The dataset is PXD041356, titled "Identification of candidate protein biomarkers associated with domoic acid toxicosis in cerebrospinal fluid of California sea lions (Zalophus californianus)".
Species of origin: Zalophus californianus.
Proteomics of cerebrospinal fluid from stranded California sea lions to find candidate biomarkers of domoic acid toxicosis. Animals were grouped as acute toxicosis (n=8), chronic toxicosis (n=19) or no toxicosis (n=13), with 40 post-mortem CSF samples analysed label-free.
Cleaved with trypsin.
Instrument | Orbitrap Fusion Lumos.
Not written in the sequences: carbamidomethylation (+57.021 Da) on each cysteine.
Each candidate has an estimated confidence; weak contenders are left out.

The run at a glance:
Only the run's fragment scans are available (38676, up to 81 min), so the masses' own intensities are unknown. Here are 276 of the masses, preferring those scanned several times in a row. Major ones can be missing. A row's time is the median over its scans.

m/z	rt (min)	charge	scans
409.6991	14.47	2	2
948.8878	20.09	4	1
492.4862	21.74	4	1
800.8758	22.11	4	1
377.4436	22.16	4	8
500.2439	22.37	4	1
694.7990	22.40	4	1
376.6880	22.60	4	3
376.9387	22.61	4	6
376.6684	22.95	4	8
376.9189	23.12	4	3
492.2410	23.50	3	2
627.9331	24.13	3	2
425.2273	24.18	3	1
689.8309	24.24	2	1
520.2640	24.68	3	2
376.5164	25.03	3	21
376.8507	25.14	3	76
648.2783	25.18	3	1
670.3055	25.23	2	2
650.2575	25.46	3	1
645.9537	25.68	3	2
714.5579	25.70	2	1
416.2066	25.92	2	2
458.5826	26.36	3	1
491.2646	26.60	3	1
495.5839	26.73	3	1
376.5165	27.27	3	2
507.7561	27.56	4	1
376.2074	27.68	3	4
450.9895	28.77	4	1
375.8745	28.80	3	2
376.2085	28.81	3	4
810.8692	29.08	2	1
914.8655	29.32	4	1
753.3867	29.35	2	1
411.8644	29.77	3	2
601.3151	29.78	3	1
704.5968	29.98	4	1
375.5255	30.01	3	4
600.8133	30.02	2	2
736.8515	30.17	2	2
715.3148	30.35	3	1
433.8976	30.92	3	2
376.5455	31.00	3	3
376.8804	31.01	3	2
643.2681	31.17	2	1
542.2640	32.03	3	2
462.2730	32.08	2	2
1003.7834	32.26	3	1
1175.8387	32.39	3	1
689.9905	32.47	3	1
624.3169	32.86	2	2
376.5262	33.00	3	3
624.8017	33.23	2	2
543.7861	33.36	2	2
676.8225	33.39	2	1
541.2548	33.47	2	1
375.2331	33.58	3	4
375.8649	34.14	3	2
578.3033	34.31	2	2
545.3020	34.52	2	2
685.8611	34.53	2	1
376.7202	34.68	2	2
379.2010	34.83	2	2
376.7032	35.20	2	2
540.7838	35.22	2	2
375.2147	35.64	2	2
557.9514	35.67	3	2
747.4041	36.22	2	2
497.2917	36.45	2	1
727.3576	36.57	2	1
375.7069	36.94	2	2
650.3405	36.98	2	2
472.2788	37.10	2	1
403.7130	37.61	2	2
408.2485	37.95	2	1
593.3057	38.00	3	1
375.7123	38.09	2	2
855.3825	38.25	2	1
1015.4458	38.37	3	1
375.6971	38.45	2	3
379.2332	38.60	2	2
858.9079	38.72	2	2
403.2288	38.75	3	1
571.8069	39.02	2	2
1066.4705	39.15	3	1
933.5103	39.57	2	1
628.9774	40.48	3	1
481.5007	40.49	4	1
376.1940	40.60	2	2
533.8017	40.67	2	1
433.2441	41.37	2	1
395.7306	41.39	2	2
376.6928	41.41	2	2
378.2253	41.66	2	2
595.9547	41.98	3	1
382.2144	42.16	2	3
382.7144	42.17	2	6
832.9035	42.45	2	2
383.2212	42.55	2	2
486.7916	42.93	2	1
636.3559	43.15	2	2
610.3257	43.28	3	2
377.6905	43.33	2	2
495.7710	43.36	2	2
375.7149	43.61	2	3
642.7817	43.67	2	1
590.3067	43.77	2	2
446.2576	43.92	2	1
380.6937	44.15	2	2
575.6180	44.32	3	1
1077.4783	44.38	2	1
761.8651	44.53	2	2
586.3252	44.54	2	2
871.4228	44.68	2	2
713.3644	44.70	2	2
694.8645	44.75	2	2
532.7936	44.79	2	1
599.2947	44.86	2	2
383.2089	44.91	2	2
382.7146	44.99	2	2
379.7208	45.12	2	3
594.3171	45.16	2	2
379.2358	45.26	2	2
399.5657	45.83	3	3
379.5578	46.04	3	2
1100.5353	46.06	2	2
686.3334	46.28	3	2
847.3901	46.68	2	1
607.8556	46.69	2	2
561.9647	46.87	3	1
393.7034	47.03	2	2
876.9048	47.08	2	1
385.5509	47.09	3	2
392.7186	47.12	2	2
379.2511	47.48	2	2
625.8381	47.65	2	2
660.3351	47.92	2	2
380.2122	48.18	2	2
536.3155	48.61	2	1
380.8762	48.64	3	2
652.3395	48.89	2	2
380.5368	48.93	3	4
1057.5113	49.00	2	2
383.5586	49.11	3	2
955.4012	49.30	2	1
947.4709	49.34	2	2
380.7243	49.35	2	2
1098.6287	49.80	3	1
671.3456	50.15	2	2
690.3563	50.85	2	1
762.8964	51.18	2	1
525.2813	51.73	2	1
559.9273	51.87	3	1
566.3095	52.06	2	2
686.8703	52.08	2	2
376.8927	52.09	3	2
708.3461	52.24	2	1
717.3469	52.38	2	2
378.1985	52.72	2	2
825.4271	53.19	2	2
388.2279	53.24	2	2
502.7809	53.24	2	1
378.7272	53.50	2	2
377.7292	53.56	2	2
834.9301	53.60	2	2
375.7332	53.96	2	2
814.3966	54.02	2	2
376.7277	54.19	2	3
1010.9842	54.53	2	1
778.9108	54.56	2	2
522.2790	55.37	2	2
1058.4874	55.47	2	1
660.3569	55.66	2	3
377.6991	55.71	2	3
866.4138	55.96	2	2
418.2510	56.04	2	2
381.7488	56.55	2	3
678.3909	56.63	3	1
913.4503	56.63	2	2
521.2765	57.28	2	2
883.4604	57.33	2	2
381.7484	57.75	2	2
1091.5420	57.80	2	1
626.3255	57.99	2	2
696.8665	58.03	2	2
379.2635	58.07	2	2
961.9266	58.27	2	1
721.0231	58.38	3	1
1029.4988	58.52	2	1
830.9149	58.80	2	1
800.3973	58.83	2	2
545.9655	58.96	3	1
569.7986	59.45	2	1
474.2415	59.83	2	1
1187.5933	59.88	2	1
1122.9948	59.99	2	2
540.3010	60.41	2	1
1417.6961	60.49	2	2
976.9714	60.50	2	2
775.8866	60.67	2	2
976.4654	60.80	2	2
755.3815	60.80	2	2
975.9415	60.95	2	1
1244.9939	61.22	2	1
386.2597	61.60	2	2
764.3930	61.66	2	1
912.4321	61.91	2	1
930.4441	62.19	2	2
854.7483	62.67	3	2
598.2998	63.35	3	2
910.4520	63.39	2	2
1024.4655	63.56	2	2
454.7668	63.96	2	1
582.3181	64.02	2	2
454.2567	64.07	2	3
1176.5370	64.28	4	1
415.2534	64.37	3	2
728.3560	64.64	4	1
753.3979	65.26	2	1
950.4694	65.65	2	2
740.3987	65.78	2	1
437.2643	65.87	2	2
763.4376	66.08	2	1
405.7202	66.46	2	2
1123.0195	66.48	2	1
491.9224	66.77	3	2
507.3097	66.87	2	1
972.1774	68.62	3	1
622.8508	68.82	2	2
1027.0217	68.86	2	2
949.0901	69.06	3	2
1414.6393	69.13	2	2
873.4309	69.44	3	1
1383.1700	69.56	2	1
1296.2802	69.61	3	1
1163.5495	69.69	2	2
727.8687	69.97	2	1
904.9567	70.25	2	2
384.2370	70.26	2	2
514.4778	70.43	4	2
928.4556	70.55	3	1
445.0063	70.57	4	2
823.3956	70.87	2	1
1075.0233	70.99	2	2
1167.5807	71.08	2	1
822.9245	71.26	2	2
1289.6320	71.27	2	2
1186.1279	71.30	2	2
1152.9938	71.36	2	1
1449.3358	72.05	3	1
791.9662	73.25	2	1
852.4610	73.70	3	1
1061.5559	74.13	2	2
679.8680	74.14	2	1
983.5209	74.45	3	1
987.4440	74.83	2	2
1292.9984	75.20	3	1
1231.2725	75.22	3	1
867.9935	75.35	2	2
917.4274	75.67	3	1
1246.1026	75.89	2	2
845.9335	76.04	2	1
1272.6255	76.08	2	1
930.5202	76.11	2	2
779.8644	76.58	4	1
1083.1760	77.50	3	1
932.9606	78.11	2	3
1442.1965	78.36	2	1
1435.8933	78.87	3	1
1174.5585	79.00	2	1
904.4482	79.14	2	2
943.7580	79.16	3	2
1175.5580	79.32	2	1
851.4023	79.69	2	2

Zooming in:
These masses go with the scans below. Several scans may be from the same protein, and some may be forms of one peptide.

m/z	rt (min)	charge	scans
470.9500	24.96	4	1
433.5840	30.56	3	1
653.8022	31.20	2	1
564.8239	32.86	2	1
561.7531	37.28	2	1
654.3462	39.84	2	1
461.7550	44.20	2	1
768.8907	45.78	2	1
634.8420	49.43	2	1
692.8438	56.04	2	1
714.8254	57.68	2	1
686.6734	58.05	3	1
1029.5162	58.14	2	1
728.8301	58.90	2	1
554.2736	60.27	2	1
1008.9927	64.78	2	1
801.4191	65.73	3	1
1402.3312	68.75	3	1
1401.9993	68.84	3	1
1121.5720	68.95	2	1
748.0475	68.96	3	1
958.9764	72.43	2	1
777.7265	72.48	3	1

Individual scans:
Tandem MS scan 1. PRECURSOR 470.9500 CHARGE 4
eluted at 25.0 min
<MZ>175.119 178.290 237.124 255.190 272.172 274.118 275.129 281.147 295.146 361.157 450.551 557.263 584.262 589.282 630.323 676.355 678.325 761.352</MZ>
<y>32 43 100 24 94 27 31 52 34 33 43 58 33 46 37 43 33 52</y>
Match: LCSMEM(+15.99)GQEHQYHSK, probability 35%; alternatively LCSM(+15.99)EMGQEHQYHSK, probability 20%; alternatively anything else, probability 45%
The peaks do not settle the modification site.
Assigned peaks for the first candidate:
* 274.118 = b2
* 361.157 = b3
* 557.263 = y9²⁺

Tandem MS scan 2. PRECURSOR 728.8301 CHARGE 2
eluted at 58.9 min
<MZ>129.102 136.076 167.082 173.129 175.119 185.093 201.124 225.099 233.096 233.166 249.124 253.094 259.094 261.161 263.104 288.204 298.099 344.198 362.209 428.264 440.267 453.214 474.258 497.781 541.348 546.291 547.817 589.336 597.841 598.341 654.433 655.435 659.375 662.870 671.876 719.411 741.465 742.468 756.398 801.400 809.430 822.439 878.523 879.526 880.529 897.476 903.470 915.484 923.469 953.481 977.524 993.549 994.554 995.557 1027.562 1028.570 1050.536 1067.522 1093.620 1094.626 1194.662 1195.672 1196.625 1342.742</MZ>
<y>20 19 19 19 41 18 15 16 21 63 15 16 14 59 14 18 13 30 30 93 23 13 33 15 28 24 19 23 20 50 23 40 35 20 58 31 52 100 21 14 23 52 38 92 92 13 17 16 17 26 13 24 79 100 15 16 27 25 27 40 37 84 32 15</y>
Match: EMENMYIEELR, probability 90%
Assigned peaks:
* 136.076 = Imm-Y
* 175.119 = y1
* 233.096 = a2
* 288.204 = y2
* 546.291 = y4
* 659.375 = y5
* 822.439 = y6
* 953.481 = y7
* 1067.522 = y8
Probable second peptide in the scan: IFTVDHSLLPVGR [z=2] - b2 261.161, b3 362.209, y4 428.264, y5 541.348, y6 654.433, y7 741.465, y8 878.523, y9 993.549

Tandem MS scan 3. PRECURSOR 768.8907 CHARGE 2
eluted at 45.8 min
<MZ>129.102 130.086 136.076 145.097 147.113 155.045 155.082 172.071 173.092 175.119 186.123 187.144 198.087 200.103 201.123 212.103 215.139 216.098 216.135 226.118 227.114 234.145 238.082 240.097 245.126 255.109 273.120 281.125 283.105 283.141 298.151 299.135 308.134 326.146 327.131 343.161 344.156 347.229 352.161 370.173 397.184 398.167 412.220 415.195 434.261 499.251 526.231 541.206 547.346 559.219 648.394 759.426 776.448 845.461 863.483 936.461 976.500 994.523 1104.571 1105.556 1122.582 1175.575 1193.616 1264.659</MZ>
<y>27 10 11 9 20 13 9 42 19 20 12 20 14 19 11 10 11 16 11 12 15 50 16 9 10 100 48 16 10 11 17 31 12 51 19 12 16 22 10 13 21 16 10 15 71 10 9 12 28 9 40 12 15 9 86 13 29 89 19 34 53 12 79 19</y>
Match: GNTAAQMSQTLSLSK, probability 99%
Assigned peaks:
* 129.102 = y1-H2O
* 130.086 = y1-NH3
* 145.097 = int(TA-CO)
* 147.113 = y1
* 155.045 = b2-NH3
* 155.082 = int(TA-H2O)
* 172.071 = b2
* 173.092 = int(TA)
* 187.144 = int(TL-CO)
* 198.087 = int(NT-H2O)
* 200.103 = int(AQ)
* 201.123 = int(LS)
* 215.139 = int(TL)
* 216.098 = int(NT)
* 216.135 = y2-H2O
* 234.145 = y2
* 245.126 = a3
* 255.109 = b3-H2O
* 273.120 = b3
* 326.146 = b4-H2O
* 327.131 = b4-NH3
* 344.156 = b4
* 347.229 = y3
* 397.184 = b5-H2O
* 398.167 = b5-NH3
* 415.195 = b5
* 434.261 = y4
* 547.346 = y5
* 648.394 = y6
* 759.426 = y7-NH3
* 776.448 = y7
* 863.483 = y8
* 994.523 = y9
* 1104.571 = y10-H2O
* 1105.556 = y10-NH3
* 1122.582 = y10
* 1193.616 = y11
* 1264.659 = y12

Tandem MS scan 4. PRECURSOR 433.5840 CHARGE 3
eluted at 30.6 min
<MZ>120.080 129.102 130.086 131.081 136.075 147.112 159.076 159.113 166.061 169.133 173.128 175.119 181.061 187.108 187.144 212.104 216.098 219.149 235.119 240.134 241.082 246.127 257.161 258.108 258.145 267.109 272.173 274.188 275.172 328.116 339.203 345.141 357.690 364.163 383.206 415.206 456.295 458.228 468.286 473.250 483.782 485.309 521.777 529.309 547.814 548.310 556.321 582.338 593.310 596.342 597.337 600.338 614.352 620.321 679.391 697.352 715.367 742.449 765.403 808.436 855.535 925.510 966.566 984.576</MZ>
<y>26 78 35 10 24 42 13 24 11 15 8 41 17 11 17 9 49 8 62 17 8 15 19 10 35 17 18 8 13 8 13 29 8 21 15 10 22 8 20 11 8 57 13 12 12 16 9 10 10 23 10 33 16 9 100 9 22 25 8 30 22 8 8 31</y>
Match: VSQELKEPLQK, probability 99%
Assigned peaks:
* 129.102 = y1-H2O
* 130.086 = y1-NH3
* 147.112 = y1
* 159.113 = a2
* 187.108 = b2
* 257.161 = y2-H2O
* 258.145 = y2-NH3
* 275.172 = y2
* 339.203 = int(PLQ)
* 345.141 = int(SQE)
* 458.228 = int(SQEL)
* 468.286 = y4-NH3
* 483.782 = y8-H2O²⁺
* 485.309 = y4
* 547.814 = y9-H2O²⁺
* 548.310 = y9-NH3²⁺
* 596.342 = y5-H2O
* 600.338 = y10²⁺
* 614.352 = y5
* 742.449 = y6
* 855.535 = y7
* 966.566 = y8-H2O
* 984.576 = y8

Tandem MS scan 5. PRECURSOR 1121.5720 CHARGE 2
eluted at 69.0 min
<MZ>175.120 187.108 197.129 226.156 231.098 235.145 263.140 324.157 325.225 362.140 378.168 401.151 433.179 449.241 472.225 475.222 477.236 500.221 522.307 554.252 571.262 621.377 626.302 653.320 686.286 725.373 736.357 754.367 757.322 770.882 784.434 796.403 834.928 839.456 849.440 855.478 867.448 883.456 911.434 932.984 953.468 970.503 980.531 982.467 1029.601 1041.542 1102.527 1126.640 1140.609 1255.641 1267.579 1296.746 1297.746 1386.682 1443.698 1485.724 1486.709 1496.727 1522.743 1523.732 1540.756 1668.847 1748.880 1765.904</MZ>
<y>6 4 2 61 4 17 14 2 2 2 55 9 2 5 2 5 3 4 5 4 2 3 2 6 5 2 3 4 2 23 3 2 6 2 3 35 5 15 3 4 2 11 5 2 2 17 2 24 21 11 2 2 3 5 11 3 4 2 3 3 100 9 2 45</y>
Match: YVDVPKPGMDVADAYVTFVR, probability 99%
Assigned peaks:
* 175.120 = y1
* 197.129 = int(VP)
* 226.156 = int(PK)
* 235.145 = a2
* 263.140 = b2
* 325.225 = int(VPK)
* 378.168 = b3
* 401.151 = int(PGMD)
* 449.241 = a4
* 477.236 = b4
* 500.221 = int(PGMDV)
* 522.307 = y4
* 621.377 = y5
* 626.302 = int(PKPGMD)
* 770.882 = y14²⁺
* 784.434 = y6
* 834.928 = y15²⁺
* 855.478 = y7
* 883.456 = y16²⁺
* 932.984 = y17²⁺
* 953.468 = y8-NH3
* 970.503 = y8
* 1041.542 = y9
* 1102.527 = b10
* 1140.609 = y10
* 1255.641 = y11
* 1386.682 = y12
* 1443.698 = y13
* 1522.743 = y14-H2O
* 1523.732 = y14-NH3
* 1540.756 = y14
* 1668.847 = y15
* 1748.880 = y16-NH3
* 1765.904 = y16
Probable second peptide in the scan: TEMALGENVAVPPETEVTLIK [z=2] - b2 231.098, b3 362.140, b4 433.179, y10 1126.640, y12 1296.746

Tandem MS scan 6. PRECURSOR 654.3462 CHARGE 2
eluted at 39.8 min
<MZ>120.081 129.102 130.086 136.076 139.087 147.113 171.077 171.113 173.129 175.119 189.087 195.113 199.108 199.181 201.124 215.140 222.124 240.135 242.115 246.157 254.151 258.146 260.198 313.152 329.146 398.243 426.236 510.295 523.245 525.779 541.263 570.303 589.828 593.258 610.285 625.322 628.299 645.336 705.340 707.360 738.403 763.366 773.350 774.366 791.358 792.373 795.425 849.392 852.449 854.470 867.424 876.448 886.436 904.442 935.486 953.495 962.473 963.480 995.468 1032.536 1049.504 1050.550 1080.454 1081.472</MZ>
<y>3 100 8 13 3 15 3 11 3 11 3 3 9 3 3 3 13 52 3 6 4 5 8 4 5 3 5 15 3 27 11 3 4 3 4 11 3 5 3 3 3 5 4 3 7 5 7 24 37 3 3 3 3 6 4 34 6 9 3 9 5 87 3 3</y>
Match: EKPTGGIDSYLK, probability 99%
Assigned peaks:
* 129.102 = y1-H2O
* 130.086 = y1-NH3
* 136.076 = Imm-Y
* 147.113 = y1
* 171.113 = int(GI)
* 199.108 = int(PT)
* 240.135 = b2-H2O
* 258.146 = b2
* 260.198 = y2
* 313.152 = int(PTGG)
* 426.236 = int(PTGGI)
* 510.295 = y4
* 525.779 = y10²⁺
* 541.263 = int(PTGGID)
* 589.828 = y11²⁺
* 625.322 = y5
* 738.403 = y6
* 795.425 = y7
* 852.449 = y8
* 867.424 = b9-H2O
* 935.486 = y9-H2O
* 953.495 = y9
* 1032.536 = y10-H2O
* 1050.550 = y10
Probable second peptide in the scan: TSASIGSLCADAR [z=2] - y1 175.119, b2 189.087, y2 246.157, y6 705.340, y7 792.373, y8 849.392, y9 962.473, y10 1049.504

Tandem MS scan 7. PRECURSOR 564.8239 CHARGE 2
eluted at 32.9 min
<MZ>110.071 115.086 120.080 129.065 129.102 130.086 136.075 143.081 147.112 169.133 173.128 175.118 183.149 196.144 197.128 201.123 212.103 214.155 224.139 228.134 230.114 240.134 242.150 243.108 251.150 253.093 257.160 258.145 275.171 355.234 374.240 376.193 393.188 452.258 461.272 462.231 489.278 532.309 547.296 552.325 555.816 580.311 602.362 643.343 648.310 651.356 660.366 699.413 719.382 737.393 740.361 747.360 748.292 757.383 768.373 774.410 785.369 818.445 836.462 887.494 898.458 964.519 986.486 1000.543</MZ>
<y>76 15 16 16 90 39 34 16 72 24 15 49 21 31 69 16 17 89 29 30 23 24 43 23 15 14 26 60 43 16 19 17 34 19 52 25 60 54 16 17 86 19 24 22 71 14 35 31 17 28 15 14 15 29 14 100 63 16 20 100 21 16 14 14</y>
Match: QLLNQASVQK, probability 99%
Assigned peaks:
* 129.102 = y1-H2O
* 130.086 = y1-NH3
* 147.112 = y1
* 214.155 = a2
* 224.139 = b2-H2O
* 228.134 = int(LN)
* 242.150 = b2
* 243.108 = int(NQ)
* 257.160 = y2-H2O
* 258.145 = y2-NH3
* 275.171 = y2
* 355.234 = b3
* 374.240 = y3
* 461.272 = y4
* 532.309 = y5
* 555.816 = prec-H2O²⁺
* 580.311 = b5-NH3
* 643.343 = y6-NH3
* 660.366 = y6
* 737.393 = b7-H2O
* 757.383 = y7-NH3
* 774.410 = y7
* 836.462 = b8-H2O
* 887.494 = y8
* 964.519 = b9-H2O

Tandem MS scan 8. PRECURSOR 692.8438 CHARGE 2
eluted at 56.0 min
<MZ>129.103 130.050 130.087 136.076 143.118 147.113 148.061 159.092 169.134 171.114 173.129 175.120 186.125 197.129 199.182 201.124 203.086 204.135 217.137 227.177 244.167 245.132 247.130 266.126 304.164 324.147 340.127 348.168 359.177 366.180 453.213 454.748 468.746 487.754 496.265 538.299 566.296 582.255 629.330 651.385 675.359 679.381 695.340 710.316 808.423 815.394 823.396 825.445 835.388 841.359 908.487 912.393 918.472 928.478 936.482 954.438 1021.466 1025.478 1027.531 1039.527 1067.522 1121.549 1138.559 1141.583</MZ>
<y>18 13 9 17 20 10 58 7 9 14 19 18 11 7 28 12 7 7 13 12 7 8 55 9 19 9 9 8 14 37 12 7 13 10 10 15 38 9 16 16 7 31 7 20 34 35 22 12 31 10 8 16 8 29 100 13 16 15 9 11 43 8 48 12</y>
Match: LLSDHIEQMAVE, probability 99%
Assigned peaks:
* 130.050 = y1-H2O
* 143.118 = int(AV-CO)
* 148.061 = y1
* 171.114 = int(AV)
* 173.129 = int(LS-CO)
* 199.182 = a2
* 201.124 = int(LS)
* 203.086 = int(MA)
* 227.177 = b2
* 247.130 = y2
* 340.127 = int(SDH)
* 366.180 = int(DHI)
* 453.213 = int(LSDH)
* 468.746 = b8²⁺
* 538.299 = a5
* 566.296 = b5
* 651.385 = a6
* 679.381 = b6
* 808.423 = b7
* 908.487 = a8
* 918.472 = b8-H2O
* 936.482 = b8
* 1039.527 = a9
* 1067.522 = b9
* 1138.559 = b10

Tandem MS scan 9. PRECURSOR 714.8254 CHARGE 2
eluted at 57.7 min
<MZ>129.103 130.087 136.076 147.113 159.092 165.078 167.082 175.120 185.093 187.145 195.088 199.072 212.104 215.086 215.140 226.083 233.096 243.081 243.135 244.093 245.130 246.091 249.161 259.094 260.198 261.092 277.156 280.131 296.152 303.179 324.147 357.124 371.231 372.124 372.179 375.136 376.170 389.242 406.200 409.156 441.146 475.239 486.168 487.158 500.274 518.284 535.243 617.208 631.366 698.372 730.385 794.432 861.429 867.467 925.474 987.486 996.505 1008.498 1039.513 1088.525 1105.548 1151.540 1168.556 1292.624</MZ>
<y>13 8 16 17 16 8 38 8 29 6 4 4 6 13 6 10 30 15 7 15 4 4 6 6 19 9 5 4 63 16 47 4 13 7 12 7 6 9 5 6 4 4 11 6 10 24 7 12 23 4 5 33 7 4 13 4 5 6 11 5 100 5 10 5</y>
Match: EMENMYIEELK, probability 99%
Assigned peaks:
* 129.103 = y1-H2O
* 130.087 = y1-NH3
* 136.076 = Imm-Y
* 147.113 = y1
* 233.096 = a2
* 243.081 = b2-H2O
* 260.198 = y2
* 261.092 = b2
* 357.124 = int(MEN-H2O)
* 371.231 = y3-H2O
* 372.124 = b3-H2O
* 372.179 = int(IEE)
* 375.136 = int(MEN)
* 389.242 = y3
* 406.200 = int(YIE)
* 409.156 = int(NMY)
* 486.168 = b4-H2O
* 500.274 = y4-H2O
* 518.284 = y4
* 535.243 = int(YIEE)
* 617.208 = b5-H2O
* 631.366 = y5
* 794.432 = y6
* 925.474 = y7
* 1039.513 = y8
* 1151.540 = y9-NH3
* 1168.556 = y9

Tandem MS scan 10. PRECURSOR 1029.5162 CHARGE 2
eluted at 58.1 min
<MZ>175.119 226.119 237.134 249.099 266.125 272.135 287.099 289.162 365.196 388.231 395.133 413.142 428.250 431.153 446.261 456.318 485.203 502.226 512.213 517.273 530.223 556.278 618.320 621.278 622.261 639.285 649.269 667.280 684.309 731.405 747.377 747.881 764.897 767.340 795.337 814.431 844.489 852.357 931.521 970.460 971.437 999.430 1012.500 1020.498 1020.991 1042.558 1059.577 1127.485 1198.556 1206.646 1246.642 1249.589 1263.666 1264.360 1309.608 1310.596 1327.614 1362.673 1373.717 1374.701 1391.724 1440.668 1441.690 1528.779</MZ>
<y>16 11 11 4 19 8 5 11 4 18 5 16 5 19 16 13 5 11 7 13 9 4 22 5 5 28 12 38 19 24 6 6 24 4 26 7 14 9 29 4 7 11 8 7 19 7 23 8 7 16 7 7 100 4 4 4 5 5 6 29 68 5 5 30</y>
Match: SGGGGDVHQGFQSLLTEVNR, probability 90%
Assigned peaks:
* 175.119 = y1
* 237.134 = int(VH)
* 266.125 = int(HQ)
* 272.135 = y2-NH3
* 287.099 = int(GGGD)
* 289.162 = y2
* 365.196 = int(VHQ)
* 388.231 = y3
* 413.142 = b6-H2O
* 431.153 = b6
* 502.226 = a7
* 512.213 = b7-H2O
* 517.273 = y4
* 530.223 = b7
* 618.320 = y5
* 639.285 = a8
* 649.269 = b8-H2O
* 667.280 = b8
* 731.405 = y6
* 764.897 = y13²⁺
* 767.340 = a9
* 795.337 = b9
* 814.431 = y14²⁺
* 844.489 = y7
* 852.357 = b10
* 931.521 = y8
* 971.437 = a11
* 999.430 = b11
* 1020.498 = prec-H2O²⁺
* 1020.991 = prec-NH3²⁺
* 1042.558 = y9-NH3
* 1059.577 = y9
* 1127.485 = b12
* 1206.646 = y10
* 1246.642 = y11-NH3
* 1263.666 = y11
* 1327.614 = b14
* 1373.717 = y12-H2O
* 1374.701 = y12-NH3
* 1391.724 = y12
* 1528.779 = y13

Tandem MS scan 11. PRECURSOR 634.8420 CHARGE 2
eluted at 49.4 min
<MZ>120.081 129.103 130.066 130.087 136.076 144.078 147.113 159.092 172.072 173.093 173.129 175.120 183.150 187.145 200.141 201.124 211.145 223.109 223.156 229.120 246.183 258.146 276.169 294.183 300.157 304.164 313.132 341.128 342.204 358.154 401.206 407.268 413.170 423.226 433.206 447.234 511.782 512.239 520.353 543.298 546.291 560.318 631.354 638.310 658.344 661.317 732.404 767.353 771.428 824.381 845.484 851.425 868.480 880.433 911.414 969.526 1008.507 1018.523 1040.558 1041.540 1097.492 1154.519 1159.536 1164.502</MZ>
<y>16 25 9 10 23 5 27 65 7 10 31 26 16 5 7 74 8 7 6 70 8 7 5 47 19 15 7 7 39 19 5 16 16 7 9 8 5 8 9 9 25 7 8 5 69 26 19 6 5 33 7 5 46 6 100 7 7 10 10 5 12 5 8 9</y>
Match: DIATPIPAEDVK, probability 99%
Assigned peaks:
* 129.103 = y1-H2O
* 130.087 = y1-NH3
* 147.113 = y1
* 201.124 = a2
* 229.120 = b2
* 246.183 = y2
* 300.157 = b3
* 401.206 = b4
* 413.170 = int(PAED)
* 511.782 = y10-H2O²⁺
* 512.239 = int(PAEDV)
* 658.344 = y6
* 771.428 = y7
* 868.480 = y8
* 969.526 = y9
* 1040.558 = y10
Probable second peptide in the scan: NGWSYDIEER [z=2] - b2 172.072, y1 175.120, y2 304.164, b3 358.154, y3 433.206, y4 546.291, y5 661.317, y6 824.381, y7 911.414, y8 1097.492, y9 1154.519

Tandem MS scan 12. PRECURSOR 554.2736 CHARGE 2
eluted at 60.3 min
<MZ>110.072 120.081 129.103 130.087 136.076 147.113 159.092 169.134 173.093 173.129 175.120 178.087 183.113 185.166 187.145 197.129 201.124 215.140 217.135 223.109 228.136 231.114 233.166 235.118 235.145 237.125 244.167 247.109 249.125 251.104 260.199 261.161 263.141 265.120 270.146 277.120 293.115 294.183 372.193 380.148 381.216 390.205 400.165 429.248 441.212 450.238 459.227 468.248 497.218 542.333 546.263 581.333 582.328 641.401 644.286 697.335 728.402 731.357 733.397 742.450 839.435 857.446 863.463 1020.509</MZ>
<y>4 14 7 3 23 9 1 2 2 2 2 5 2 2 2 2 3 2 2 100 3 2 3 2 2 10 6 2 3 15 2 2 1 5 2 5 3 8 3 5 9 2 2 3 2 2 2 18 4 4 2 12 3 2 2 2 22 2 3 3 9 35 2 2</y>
Match: SYEFLSSFK, probability 99%
Assigned peaks:
* 120.081 = Imm-F
* 129.103 = y1-H2O
* 130.087 = y1-NH3
* 136.076 = Imm-Y
* 147.113 = y1
* 173.129 = int(LS-CO)
* 183.113 = int(LS-H2O)
* 201.124 = int(LS)
* 223.109 = a2
* 233.166 = int(FL-CO)
* 249.125 = int(EF-CO)
* 251.104 = b2
* 261.161 = int(FL)
* 265.120 = int(YE-CO)
* 277.120 = int(EF)
* 293.115 = int(YE)
* 294.183 = y2
* 372.193 = int(EFL-H2O)
* 380.148 = b3
* 381.216 = y3
* 390.205 = int(EFL)
* 450.238 = y4-H2O
* 468.248 = y4
* 581.333 = y5
* 728.402 = y6
* 839.435 = y7-H2O
* 857.446 = y7
* 1020.509 = y8

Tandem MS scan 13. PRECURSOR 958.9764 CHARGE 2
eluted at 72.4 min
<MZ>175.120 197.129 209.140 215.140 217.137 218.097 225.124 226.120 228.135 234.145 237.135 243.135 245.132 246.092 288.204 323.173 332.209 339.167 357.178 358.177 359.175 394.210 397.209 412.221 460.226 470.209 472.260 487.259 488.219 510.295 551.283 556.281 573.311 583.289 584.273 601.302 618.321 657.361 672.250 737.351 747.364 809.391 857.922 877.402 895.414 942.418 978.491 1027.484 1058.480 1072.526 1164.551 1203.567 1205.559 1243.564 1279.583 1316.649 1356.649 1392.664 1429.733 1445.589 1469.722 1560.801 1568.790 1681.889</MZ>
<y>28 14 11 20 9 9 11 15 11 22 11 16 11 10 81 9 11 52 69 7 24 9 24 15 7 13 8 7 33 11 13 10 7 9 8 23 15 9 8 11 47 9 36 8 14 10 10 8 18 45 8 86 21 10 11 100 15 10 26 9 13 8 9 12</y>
Match: ELNMIIMLPDENTDLR, probability 99%
Assigned peaks:
* 175.120 = y1
* 215.140 = a2
* 217.137 = int(MI-CO)
* 218.097 = int(NM-CO)
* 225.124 = b2-H2O
* 228.135 = int(LN)
* 243.135 = b2
* 245.132 = int(MI)
* 246.092 = int(NM)
* 288.204 = y2
* 339.167 = b3-H2O
* 357.178 = b3
* 359.175 = int(LNM)
* 460.226 = a4
* 470.209 = b4-H2O
* 472.260 = int(LNMI)
* 487.259 = y4-NH3
* 488.219 = b4
* 573.311 = a5
* 583.289 = b5-H2O
* 584.273 = b5-NH3
* 601.302 = b5
* 618.321 = y5
* 672.250 = int(PDENTD)
* 747.364 = y6
* 942.418 = y8-NH3
* 1072.526 = y9
* 1203.567 = y10
* 1316.649 = y11
* 1429.733 = y12

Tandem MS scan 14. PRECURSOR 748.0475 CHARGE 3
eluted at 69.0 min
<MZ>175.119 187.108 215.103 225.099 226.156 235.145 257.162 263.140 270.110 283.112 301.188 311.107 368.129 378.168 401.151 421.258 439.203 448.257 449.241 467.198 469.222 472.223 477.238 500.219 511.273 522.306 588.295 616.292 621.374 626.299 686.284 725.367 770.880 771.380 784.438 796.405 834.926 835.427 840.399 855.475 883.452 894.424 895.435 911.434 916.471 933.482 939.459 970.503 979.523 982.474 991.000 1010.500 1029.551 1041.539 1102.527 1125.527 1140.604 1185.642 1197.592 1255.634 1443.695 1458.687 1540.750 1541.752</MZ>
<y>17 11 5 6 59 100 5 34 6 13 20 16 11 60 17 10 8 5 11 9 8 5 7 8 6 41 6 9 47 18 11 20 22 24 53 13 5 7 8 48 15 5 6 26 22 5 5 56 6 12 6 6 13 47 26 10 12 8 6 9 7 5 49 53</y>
The same neutral mass as scan 5, at another charge and at about the same time. Recurring here: scan 5's y9, y10, y11, y13, y14, y14²⁺, y15²⁺ and y16²⁺.
Match: YVDVPKPGMDVADAYVTFVR, probability 99%
Assigned peaks:
* 175.119 = y1
* 187.108 = int(VD-CO)
* 215.103 = int(VD)
* 226.156 = int(PK)
* 235.145 = a2
* 257.162 = y2-NH3
* 263.140 = b2
* 378.168 = b3
* 401.151 = int(PGMD)
* 421.258 = y3
* 449.241 = a4
* 477.238 = b4
* 500.219 = int(PGMDV)
* 511.273 = int(PKPGM)
* 522.306 = y4
* 621.374 = y5
* 626.299 = int(PKPGMD)
* 770.880 = y14²⁺
* 771.380 = y14²⁺ iso1
* 784.438 = y6
* 834.926 = y15²⁺
* 835.427 = y15²⁺ iso1
* 855.475 = y7
* 883.452 = y16²⁺
* 911.434 = b17²⁺
* 970.503 = y8
* 1041.539 = y9
* 1102.527 = b10
* 1140.604 = y10
* 1255.634 = y11
* 1443.695 = y13
* 1458.687 = b14
* 1540.750 = y14
* 1541.752 = y14 iso1
Probable second peptide in the scan: M(+15.99)YGVLPWNAFPGK [z=2] - y3 301.188, b2 311.107, b3 368.129, y4 448.257, b4 467.198, y8 916.471, y9 1029.551, y11 1185.642

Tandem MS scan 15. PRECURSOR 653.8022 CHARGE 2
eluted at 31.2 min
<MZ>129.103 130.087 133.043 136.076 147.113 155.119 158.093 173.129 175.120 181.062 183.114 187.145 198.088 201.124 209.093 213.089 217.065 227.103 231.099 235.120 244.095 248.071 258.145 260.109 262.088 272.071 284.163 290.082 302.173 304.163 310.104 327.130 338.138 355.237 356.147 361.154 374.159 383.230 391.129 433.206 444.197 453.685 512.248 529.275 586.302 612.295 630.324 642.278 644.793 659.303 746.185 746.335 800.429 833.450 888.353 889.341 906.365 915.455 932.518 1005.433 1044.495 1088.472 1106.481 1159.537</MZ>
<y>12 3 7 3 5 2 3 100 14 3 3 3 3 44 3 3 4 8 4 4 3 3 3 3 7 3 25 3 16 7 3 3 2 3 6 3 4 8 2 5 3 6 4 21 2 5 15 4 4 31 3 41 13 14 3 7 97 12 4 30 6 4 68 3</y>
Match: TVTVCSPEEER, probability 99%
Assigned peaks:
* 133.043 = Imm-C(cam)
* 158.093 = y1-NH3
* 173.129 = a2
* 175.120 = y1
* 183.114 = b2-H2O
* 201.124 = b2
* 209.093 = int(PE-H2O)
* 227.103 = int(PE)
* 248.071 = int(CS)
* 260.109 = int(VC)
* 284.163 = b3-H2O
* 302.173 = b3
* 304.163 = y2
* 338.138 = int(PEE-H2O)
* 356.147 = int(PEE)
* 361.154 = int(TVC)
* 383.230 = b4-H2O
* 433.206 = y3
* 453.685 = y7²⁺
* 642.278 = y5-NH3
* 644.793 = prec-H2O²⁺
* 659.303 = y5
* 746.335 = y6
* 888.353 = y7-H2O
* 889.341 = y7-NH3
* 906.365 = y7
* 1005.433 = y8
* 1088.472 = y9-H2O
* 1106.481 = y9
Probable second peptide in the scan: M(+15.99)NEDGLTPEQR [z=2] - b2 262.088, b3 391.129, y4 529.275, y5 630.324, y7 800.429, y8 915.455, y9 1044.495

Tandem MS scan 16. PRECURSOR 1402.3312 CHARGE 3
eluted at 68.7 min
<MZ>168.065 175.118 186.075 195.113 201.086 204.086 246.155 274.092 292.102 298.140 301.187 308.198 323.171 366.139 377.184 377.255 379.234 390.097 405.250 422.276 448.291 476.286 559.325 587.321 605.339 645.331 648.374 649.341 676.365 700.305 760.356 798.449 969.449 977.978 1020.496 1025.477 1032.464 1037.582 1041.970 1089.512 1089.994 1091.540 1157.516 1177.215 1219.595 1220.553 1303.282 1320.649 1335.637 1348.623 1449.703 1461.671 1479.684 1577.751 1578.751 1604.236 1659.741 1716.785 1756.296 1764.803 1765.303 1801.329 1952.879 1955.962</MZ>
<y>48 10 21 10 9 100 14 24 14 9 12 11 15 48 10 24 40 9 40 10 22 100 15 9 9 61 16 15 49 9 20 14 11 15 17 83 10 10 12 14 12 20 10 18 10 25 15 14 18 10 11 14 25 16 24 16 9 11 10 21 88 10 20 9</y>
Match: EAPPPLAPPQ(+0.98)PAASPTEEDKMPPYDEQTQAFIDAAQEAR, probability 75%; alternatively EAPPPLAPPQPAASPTEEDKMPPYDEQ(+0.98)TQAFIDAAQEAR, probability 5%; alternatively EAPPPLAPPQPAASPTEEDKMPPYDEQTQAFIDAAQEAR via the M+1 peak, probability 5%
Deamidation and a 13C precursor both add about 1 Da.
Assigned peaks for the first candidate:
* 175.118 = y1
* 201.086 = b2
* 246.155 = y2
* 298.140 = b3
* 308.198 = int(PPL)
* 323.171 = y6²⁺
* 377.184 = b4-H2O
* 379.234 = int(PPLA)
* 405.250 = int(PPPL)
* 476.286 = int(PPPLA)
* 587.321 = b6-H2O
* 645.331 = y6
* 648.374 = a7
* 676.365 = b7
* 760.356 = y7
* 1025.477 = y18²⁺
* 1091.540 = y10
* 1219.595 = y11
* 1303.282 = y36³⁺
* 1320.649 = y12
* 1335.637 = y37³⁺
* 1577.751 = y14
* 1578.751 = y14 iso1
* 1659.741 = y30-NH3²⁺
* 1716.785 = y31²⁺
* 1756.296 = y32-H2O²⁺
* 1765.303 = y32²⁺
* 1952.879 = y17

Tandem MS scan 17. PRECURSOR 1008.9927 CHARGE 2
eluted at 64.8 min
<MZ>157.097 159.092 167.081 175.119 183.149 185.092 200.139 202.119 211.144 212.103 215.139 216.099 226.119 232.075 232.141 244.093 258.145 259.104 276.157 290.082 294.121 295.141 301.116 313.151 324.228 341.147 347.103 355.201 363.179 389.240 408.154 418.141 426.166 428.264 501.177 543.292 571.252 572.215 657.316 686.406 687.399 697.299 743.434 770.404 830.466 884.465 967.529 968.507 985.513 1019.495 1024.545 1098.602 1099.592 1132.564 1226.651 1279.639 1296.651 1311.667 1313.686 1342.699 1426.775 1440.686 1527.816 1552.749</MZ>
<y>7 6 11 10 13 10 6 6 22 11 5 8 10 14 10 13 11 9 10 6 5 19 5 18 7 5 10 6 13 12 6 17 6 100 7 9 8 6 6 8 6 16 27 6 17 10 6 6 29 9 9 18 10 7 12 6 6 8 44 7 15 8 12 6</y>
Match: unassigned
Several fragments fit a peptide of similar m/z: ACADATLSQITNNIDPVGR [z=2] - y1 175.119, b2 232.075, y2 232.141, b4 418.141, y4 428.264, y5 543.292, y9 985.513, y11 1226.651, y12 1313.686, y14 1527.816

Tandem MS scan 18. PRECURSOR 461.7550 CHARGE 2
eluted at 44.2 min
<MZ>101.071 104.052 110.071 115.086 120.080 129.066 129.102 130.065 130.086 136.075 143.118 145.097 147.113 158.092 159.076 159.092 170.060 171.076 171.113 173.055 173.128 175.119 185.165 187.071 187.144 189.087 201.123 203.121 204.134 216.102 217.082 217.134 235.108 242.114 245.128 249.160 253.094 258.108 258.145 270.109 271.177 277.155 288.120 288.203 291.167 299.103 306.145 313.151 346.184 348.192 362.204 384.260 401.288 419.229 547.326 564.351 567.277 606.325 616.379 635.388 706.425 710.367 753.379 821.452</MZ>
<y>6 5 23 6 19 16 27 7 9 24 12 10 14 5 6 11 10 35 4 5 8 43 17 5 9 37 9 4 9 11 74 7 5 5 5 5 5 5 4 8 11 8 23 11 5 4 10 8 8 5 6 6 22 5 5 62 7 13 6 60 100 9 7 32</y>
Match: TDAAYLLR, probability 99%
Assigned peaks:
* 136.075 = Imm-Y
* 158.092 = y1-NH3
* 159.076 = int(DA-CO)
* 175.119 = y1
* 187.071 = int(DA)
* 189.087 = a2
* 217.082 = b2
* 235.108 = int(AY)
* 249.160 = int(YL-CO)
* 258.108 = int(DAA)
* 270.109 = b3-H2O
* 271.177 = y2-NH3
* 277.155 = int(YL)
* 288.120 = b3
* 288.203 = y2
* 306.145 = int(AAY)
* 348.192 = int(AYL)
* 384.260 = y3-NH3
* 401.288 = y3
* 419.229 = int(AAYL)
* 547.326 = y4-NH3
* 564.351 = y4
* 635.388 = y5
* 706.425 = y6
* 821.452 = y7

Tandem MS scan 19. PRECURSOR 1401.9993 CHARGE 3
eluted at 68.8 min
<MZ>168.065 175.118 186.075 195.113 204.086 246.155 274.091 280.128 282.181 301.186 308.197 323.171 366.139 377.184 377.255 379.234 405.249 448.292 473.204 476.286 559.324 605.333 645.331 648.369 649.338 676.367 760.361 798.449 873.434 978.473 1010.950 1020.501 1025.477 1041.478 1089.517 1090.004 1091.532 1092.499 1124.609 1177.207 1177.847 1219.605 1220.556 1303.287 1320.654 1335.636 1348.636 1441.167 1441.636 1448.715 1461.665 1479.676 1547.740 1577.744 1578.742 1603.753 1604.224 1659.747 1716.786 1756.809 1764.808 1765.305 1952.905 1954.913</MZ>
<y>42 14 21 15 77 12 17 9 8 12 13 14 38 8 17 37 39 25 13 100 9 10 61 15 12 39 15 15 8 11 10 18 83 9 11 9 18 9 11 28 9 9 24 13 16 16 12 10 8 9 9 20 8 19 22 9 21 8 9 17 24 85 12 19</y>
Match: EAPPPLAPPQPAASPTEEDKMPPYDEQTQAFIDAAQEAR, probability 90%
Assigned peaks:
* 175.118 = y1
* 246.155 = y2
* 280.128 = b3-H2O
* 282.181 = int(PLA)
* 308.197 = int(PPL)
* 323.171 = y6²⁺
* 377.184 = b4-H2O
* 379.234 = int(PPLA)
* 405.249 = int(PPPL)
* 473.204 = int(PPYD)
* 476.286 = int(PPPLA)
* 605.333 = b6
* 645.331 = y6
* 648.369 = a7
* 676.367 = b7
* 760.361 = y7
* 873.434 = y8
* 1020.501 = y9
* 1025.477 = y18²⁺
* 1091.532 = y10
* 1219.605 = y11
* 1320.654 = y12
* 1448.715 = y13
* 1577.744 = y14
* 1578.742 = y14 iso1
* 1603.753 = y29²⁺
* 1764.808 = y32²⁺
* 1765.305 = y32²⁺ iso1
* 1952.905 = y17

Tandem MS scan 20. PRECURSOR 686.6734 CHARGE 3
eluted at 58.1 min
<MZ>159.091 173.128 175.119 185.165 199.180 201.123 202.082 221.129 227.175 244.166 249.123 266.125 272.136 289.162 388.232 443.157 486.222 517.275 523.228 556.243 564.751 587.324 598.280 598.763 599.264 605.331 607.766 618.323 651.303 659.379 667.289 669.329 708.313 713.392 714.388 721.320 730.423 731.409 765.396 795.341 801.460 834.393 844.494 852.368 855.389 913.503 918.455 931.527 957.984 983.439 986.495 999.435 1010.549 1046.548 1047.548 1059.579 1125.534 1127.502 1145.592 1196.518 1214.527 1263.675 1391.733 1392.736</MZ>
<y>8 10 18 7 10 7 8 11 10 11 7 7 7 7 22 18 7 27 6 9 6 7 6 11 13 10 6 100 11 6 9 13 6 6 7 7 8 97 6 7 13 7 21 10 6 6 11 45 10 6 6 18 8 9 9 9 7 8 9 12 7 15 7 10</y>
The same neutral mass as scan 10, in a different charge state and at about the same time. The peaks in common include that scan's y4, y5, y6, y7, y8, y9, y11 and y12.
Match: SGGGGDVHQGFQSLLTEVNR, probability 99%
Assigned peaks:
* 173.128 = int(SL-CO)
* 175.119 = y1
* 199.180 = int(LL-CO)
* 201.123 = int(SL)
* 202.082 = b3
* 227.175 = int(LL)
* 266.125 = int(HQ)
* 272.136 = y2-NH3
* 289.162 = y2
* 388.232 = y3
* 517.275 = y4
* 598.763 = b13-H2O²⁺
* 599.264 = b13-H2O²⁺ iso1
* 607.766 = b13²⁺
* 618.323 = y5
* 667.289 = b8
* 713.392 = y6-H2O
* 714.388 = y6-NH3
* 731.409 = y6
* 795.341 = b9
* 844.494 = y7
* 852.368 = b10
* 913.503 = y8-H2O
* 931.527 = y8
* 999.435 = b11
* 1059.579 = y9
* 1127.502 = b12
* 1196.518 = b13-H2O
* 1214.527 = b13
* 1263.675 = y11
* 1391.733 = y12
* 1392.736 = y12 iso1

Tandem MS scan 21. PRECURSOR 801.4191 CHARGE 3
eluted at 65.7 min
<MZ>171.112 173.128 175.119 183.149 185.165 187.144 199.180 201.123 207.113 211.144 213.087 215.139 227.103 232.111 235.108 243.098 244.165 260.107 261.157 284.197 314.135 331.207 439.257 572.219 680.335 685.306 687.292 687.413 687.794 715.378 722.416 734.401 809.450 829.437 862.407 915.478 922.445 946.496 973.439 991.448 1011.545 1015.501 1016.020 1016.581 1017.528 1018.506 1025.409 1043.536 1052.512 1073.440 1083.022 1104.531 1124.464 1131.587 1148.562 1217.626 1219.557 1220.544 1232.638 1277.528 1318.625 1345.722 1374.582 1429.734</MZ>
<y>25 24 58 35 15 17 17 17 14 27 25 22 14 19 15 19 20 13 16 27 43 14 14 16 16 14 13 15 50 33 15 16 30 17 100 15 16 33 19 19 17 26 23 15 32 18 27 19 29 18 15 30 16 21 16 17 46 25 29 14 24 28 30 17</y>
Match: ITSAPDTEEILTDSEIKLDGVR, probability 90%
Assigned peaks:
* 175.119 = y1
* 187.144 = a2
* 215.139 = b2
* 331.207 = y3
* 687.413 = y6
* 922.445 = b17²⁺
* 1015.501 = y18²⁺
* 1016.581 = y9
* 1131.587 = y10
* 1232.638 = y11
* 1345.722 = y12

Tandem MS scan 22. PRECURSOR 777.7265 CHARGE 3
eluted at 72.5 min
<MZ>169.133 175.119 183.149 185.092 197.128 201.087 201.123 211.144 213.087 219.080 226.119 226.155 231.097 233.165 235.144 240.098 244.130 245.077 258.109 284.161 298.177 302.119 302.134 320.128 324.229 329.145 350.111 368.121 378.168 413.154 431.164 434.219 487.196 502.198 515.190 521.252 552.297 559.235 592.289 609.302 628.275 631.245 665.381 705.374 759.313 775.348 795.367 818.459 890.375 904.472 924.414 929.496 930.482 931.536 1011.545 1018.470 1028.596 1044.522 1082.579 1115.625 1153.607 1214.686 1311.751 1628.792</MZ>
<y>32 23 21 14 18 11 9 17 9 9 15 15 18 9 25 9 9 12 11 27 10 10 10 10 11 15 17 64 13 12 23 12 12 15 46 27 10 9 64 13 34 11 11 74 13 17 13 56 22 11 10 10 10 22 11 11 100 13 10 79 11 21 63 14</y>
Match: YVDVPKPGMDLADTYIMFVR via the M+1 peak, probability 90%
Assigned peaks:
* 175.119 = y1
* 235.144 = a2
* 378.168 = b3
* 552.297 = y4
* 665.381 = y5
* 929.496 = y7
* 1044.522 = y8
* 1628.792 = y14

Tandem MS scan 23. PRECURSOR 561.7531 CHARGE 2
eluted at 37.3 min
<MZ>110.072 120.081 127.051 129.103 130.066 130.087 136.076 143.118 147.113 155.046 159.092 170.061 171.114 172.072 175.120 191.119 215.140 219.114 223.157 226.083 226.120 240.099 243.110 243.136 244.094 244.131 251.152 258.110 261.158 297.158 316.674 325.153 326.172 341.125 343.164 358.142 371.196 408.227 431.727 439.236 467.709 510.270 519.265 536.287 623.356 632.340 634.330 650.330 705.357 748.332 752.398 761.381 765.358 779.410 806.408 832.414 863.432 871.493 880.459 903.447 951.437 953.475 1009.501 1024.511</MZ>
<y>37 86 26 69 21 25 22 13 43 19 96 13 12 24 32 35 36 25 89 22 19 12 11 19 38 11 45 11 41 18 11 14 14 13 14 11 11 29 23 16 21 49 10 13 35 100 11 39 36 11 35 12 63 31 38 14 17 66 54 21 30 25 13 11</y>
Match: GNWDNQFNK, probability 99%
Assigned peaks:
* 120.081 = Imm-F
* 129.103 = y1-H2O
* 130.087 = y1-NH3
* 147.113 = y1
* 155.046 = b2-NH3
* 159.092 = Imm-W
* 172.072 = b2
* 244.131 = y2-NH3
* 261.158 = y2
* 341.125 = b3-NH3
* 408.227 = y3
* 467.709 = y7-NH3²⁺
* 519.265 = y4-NH3
* 536.287 = y4
* 650.330 = y5
* 748.332 = y6-NH3
* 765.358 = y6
* 951.437 = y7
Probable second peptide in the scan: VAFTGSTEVGR [z=2] - b2 171.114, y1 175.120, y7 705.357, y8 806.408, y9 953.475, y10 1024.511

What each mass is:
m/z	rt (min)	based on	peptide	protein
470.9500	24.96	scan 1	LCSMEM(+15.99)GQEHQYHSK (only a guess)	CADPS, if the peptide is right
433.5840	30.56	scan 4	VSQELKEPLQK	BCL2L13
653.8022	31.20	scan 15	TVTVCSPEEER	Uncharacterized protein KIAA0513 homolog isoform X1 (A0A6J2F388)
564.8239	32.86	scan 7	QLLNQASVQK	DNAJB11
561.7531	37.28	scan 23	GNWDNQFNK	SERPINB6
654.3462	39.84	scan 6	EKPTGGIDSYLK	Uncharacterized protein KIAA0513 homolog isoform X1 (A0A6J2F388)
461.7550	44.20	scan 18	TDAAYLLR	SERPINB6
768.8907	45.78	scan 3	GNTAAQMSQTLSLSK	SERPINB6
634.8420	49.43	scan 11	DIATPIPAEDVK	a variant or close relative of CADPS
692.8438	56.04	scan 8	LLSDHIEQMAVE	Uncharacterized protein KIAA0513 homolog isoform X1 (A0A6J2F388)
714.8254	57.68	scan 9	EMENMYIEELK	CADPS
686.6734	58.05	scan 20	SGGGGDVHQGFQSLLTEVNR	SERPINB6
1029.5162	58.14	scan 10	SGGGGDVHQGFQSLLTEVNR	SERPINB6
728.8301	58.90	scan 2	EMENMYIEELR	a variant or close relative of CADPS
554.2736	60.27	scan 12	SYEFLSSFK	SERPINB6
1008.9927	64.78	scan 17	not assigned	-
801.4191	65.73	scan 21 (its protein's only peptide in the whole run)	ITSAPDTEEILTDSEIKLDGVR	TSNAX (rests on one peptide)
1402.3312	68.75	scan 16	EAPPPLAPPQ(+0.98)PAASPTEEDKMPPYDEQTQAFIDAAQEAR (uncertain)	PRKCSH
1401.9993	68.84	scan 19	EAPPPLAPPQPAASPTEEDKMPPYDEQTQAFIDAAQEAR	PRKCSH
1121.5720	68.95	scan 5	YVDVPKPGMDVADAYVTFVR	CADPS
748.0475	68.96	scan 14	YVDVPKPGMDVADAYVTFVR	CADPS
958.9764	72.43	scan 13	ELNMIIMLPDENTDLR	SERPINB6
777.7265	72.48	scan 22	YVDVPKPGMDLADTYIMFVR via the M+1 peak	a variant or close relative of CADPS

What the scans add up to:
- Scans 2, 5, 9, 11, 14 and 22: 5 peptides of Calcium-dependent secretion activator 1 (CADPS, A0A6P9FFN8) or of its close relatives. Scan 1 may belong here too.
- Scans 3, 10, 12, 13, 18, 20 and 23: 6 peptides of Serpin B6 (SERPINB6, A0A6J2DQG4). These scans cover residues 115-157, 167-175, 239-247 and 295-310 of its 445 residues.
- Scans 6, 8 and 15: 3 peptides of Uncharacterized protein KIAA0513 homolog isoform X1 (KIAA0513, A0A6J2F388). These scans cover residues 203-214, 274-284 and 400-411 of its 411 residues.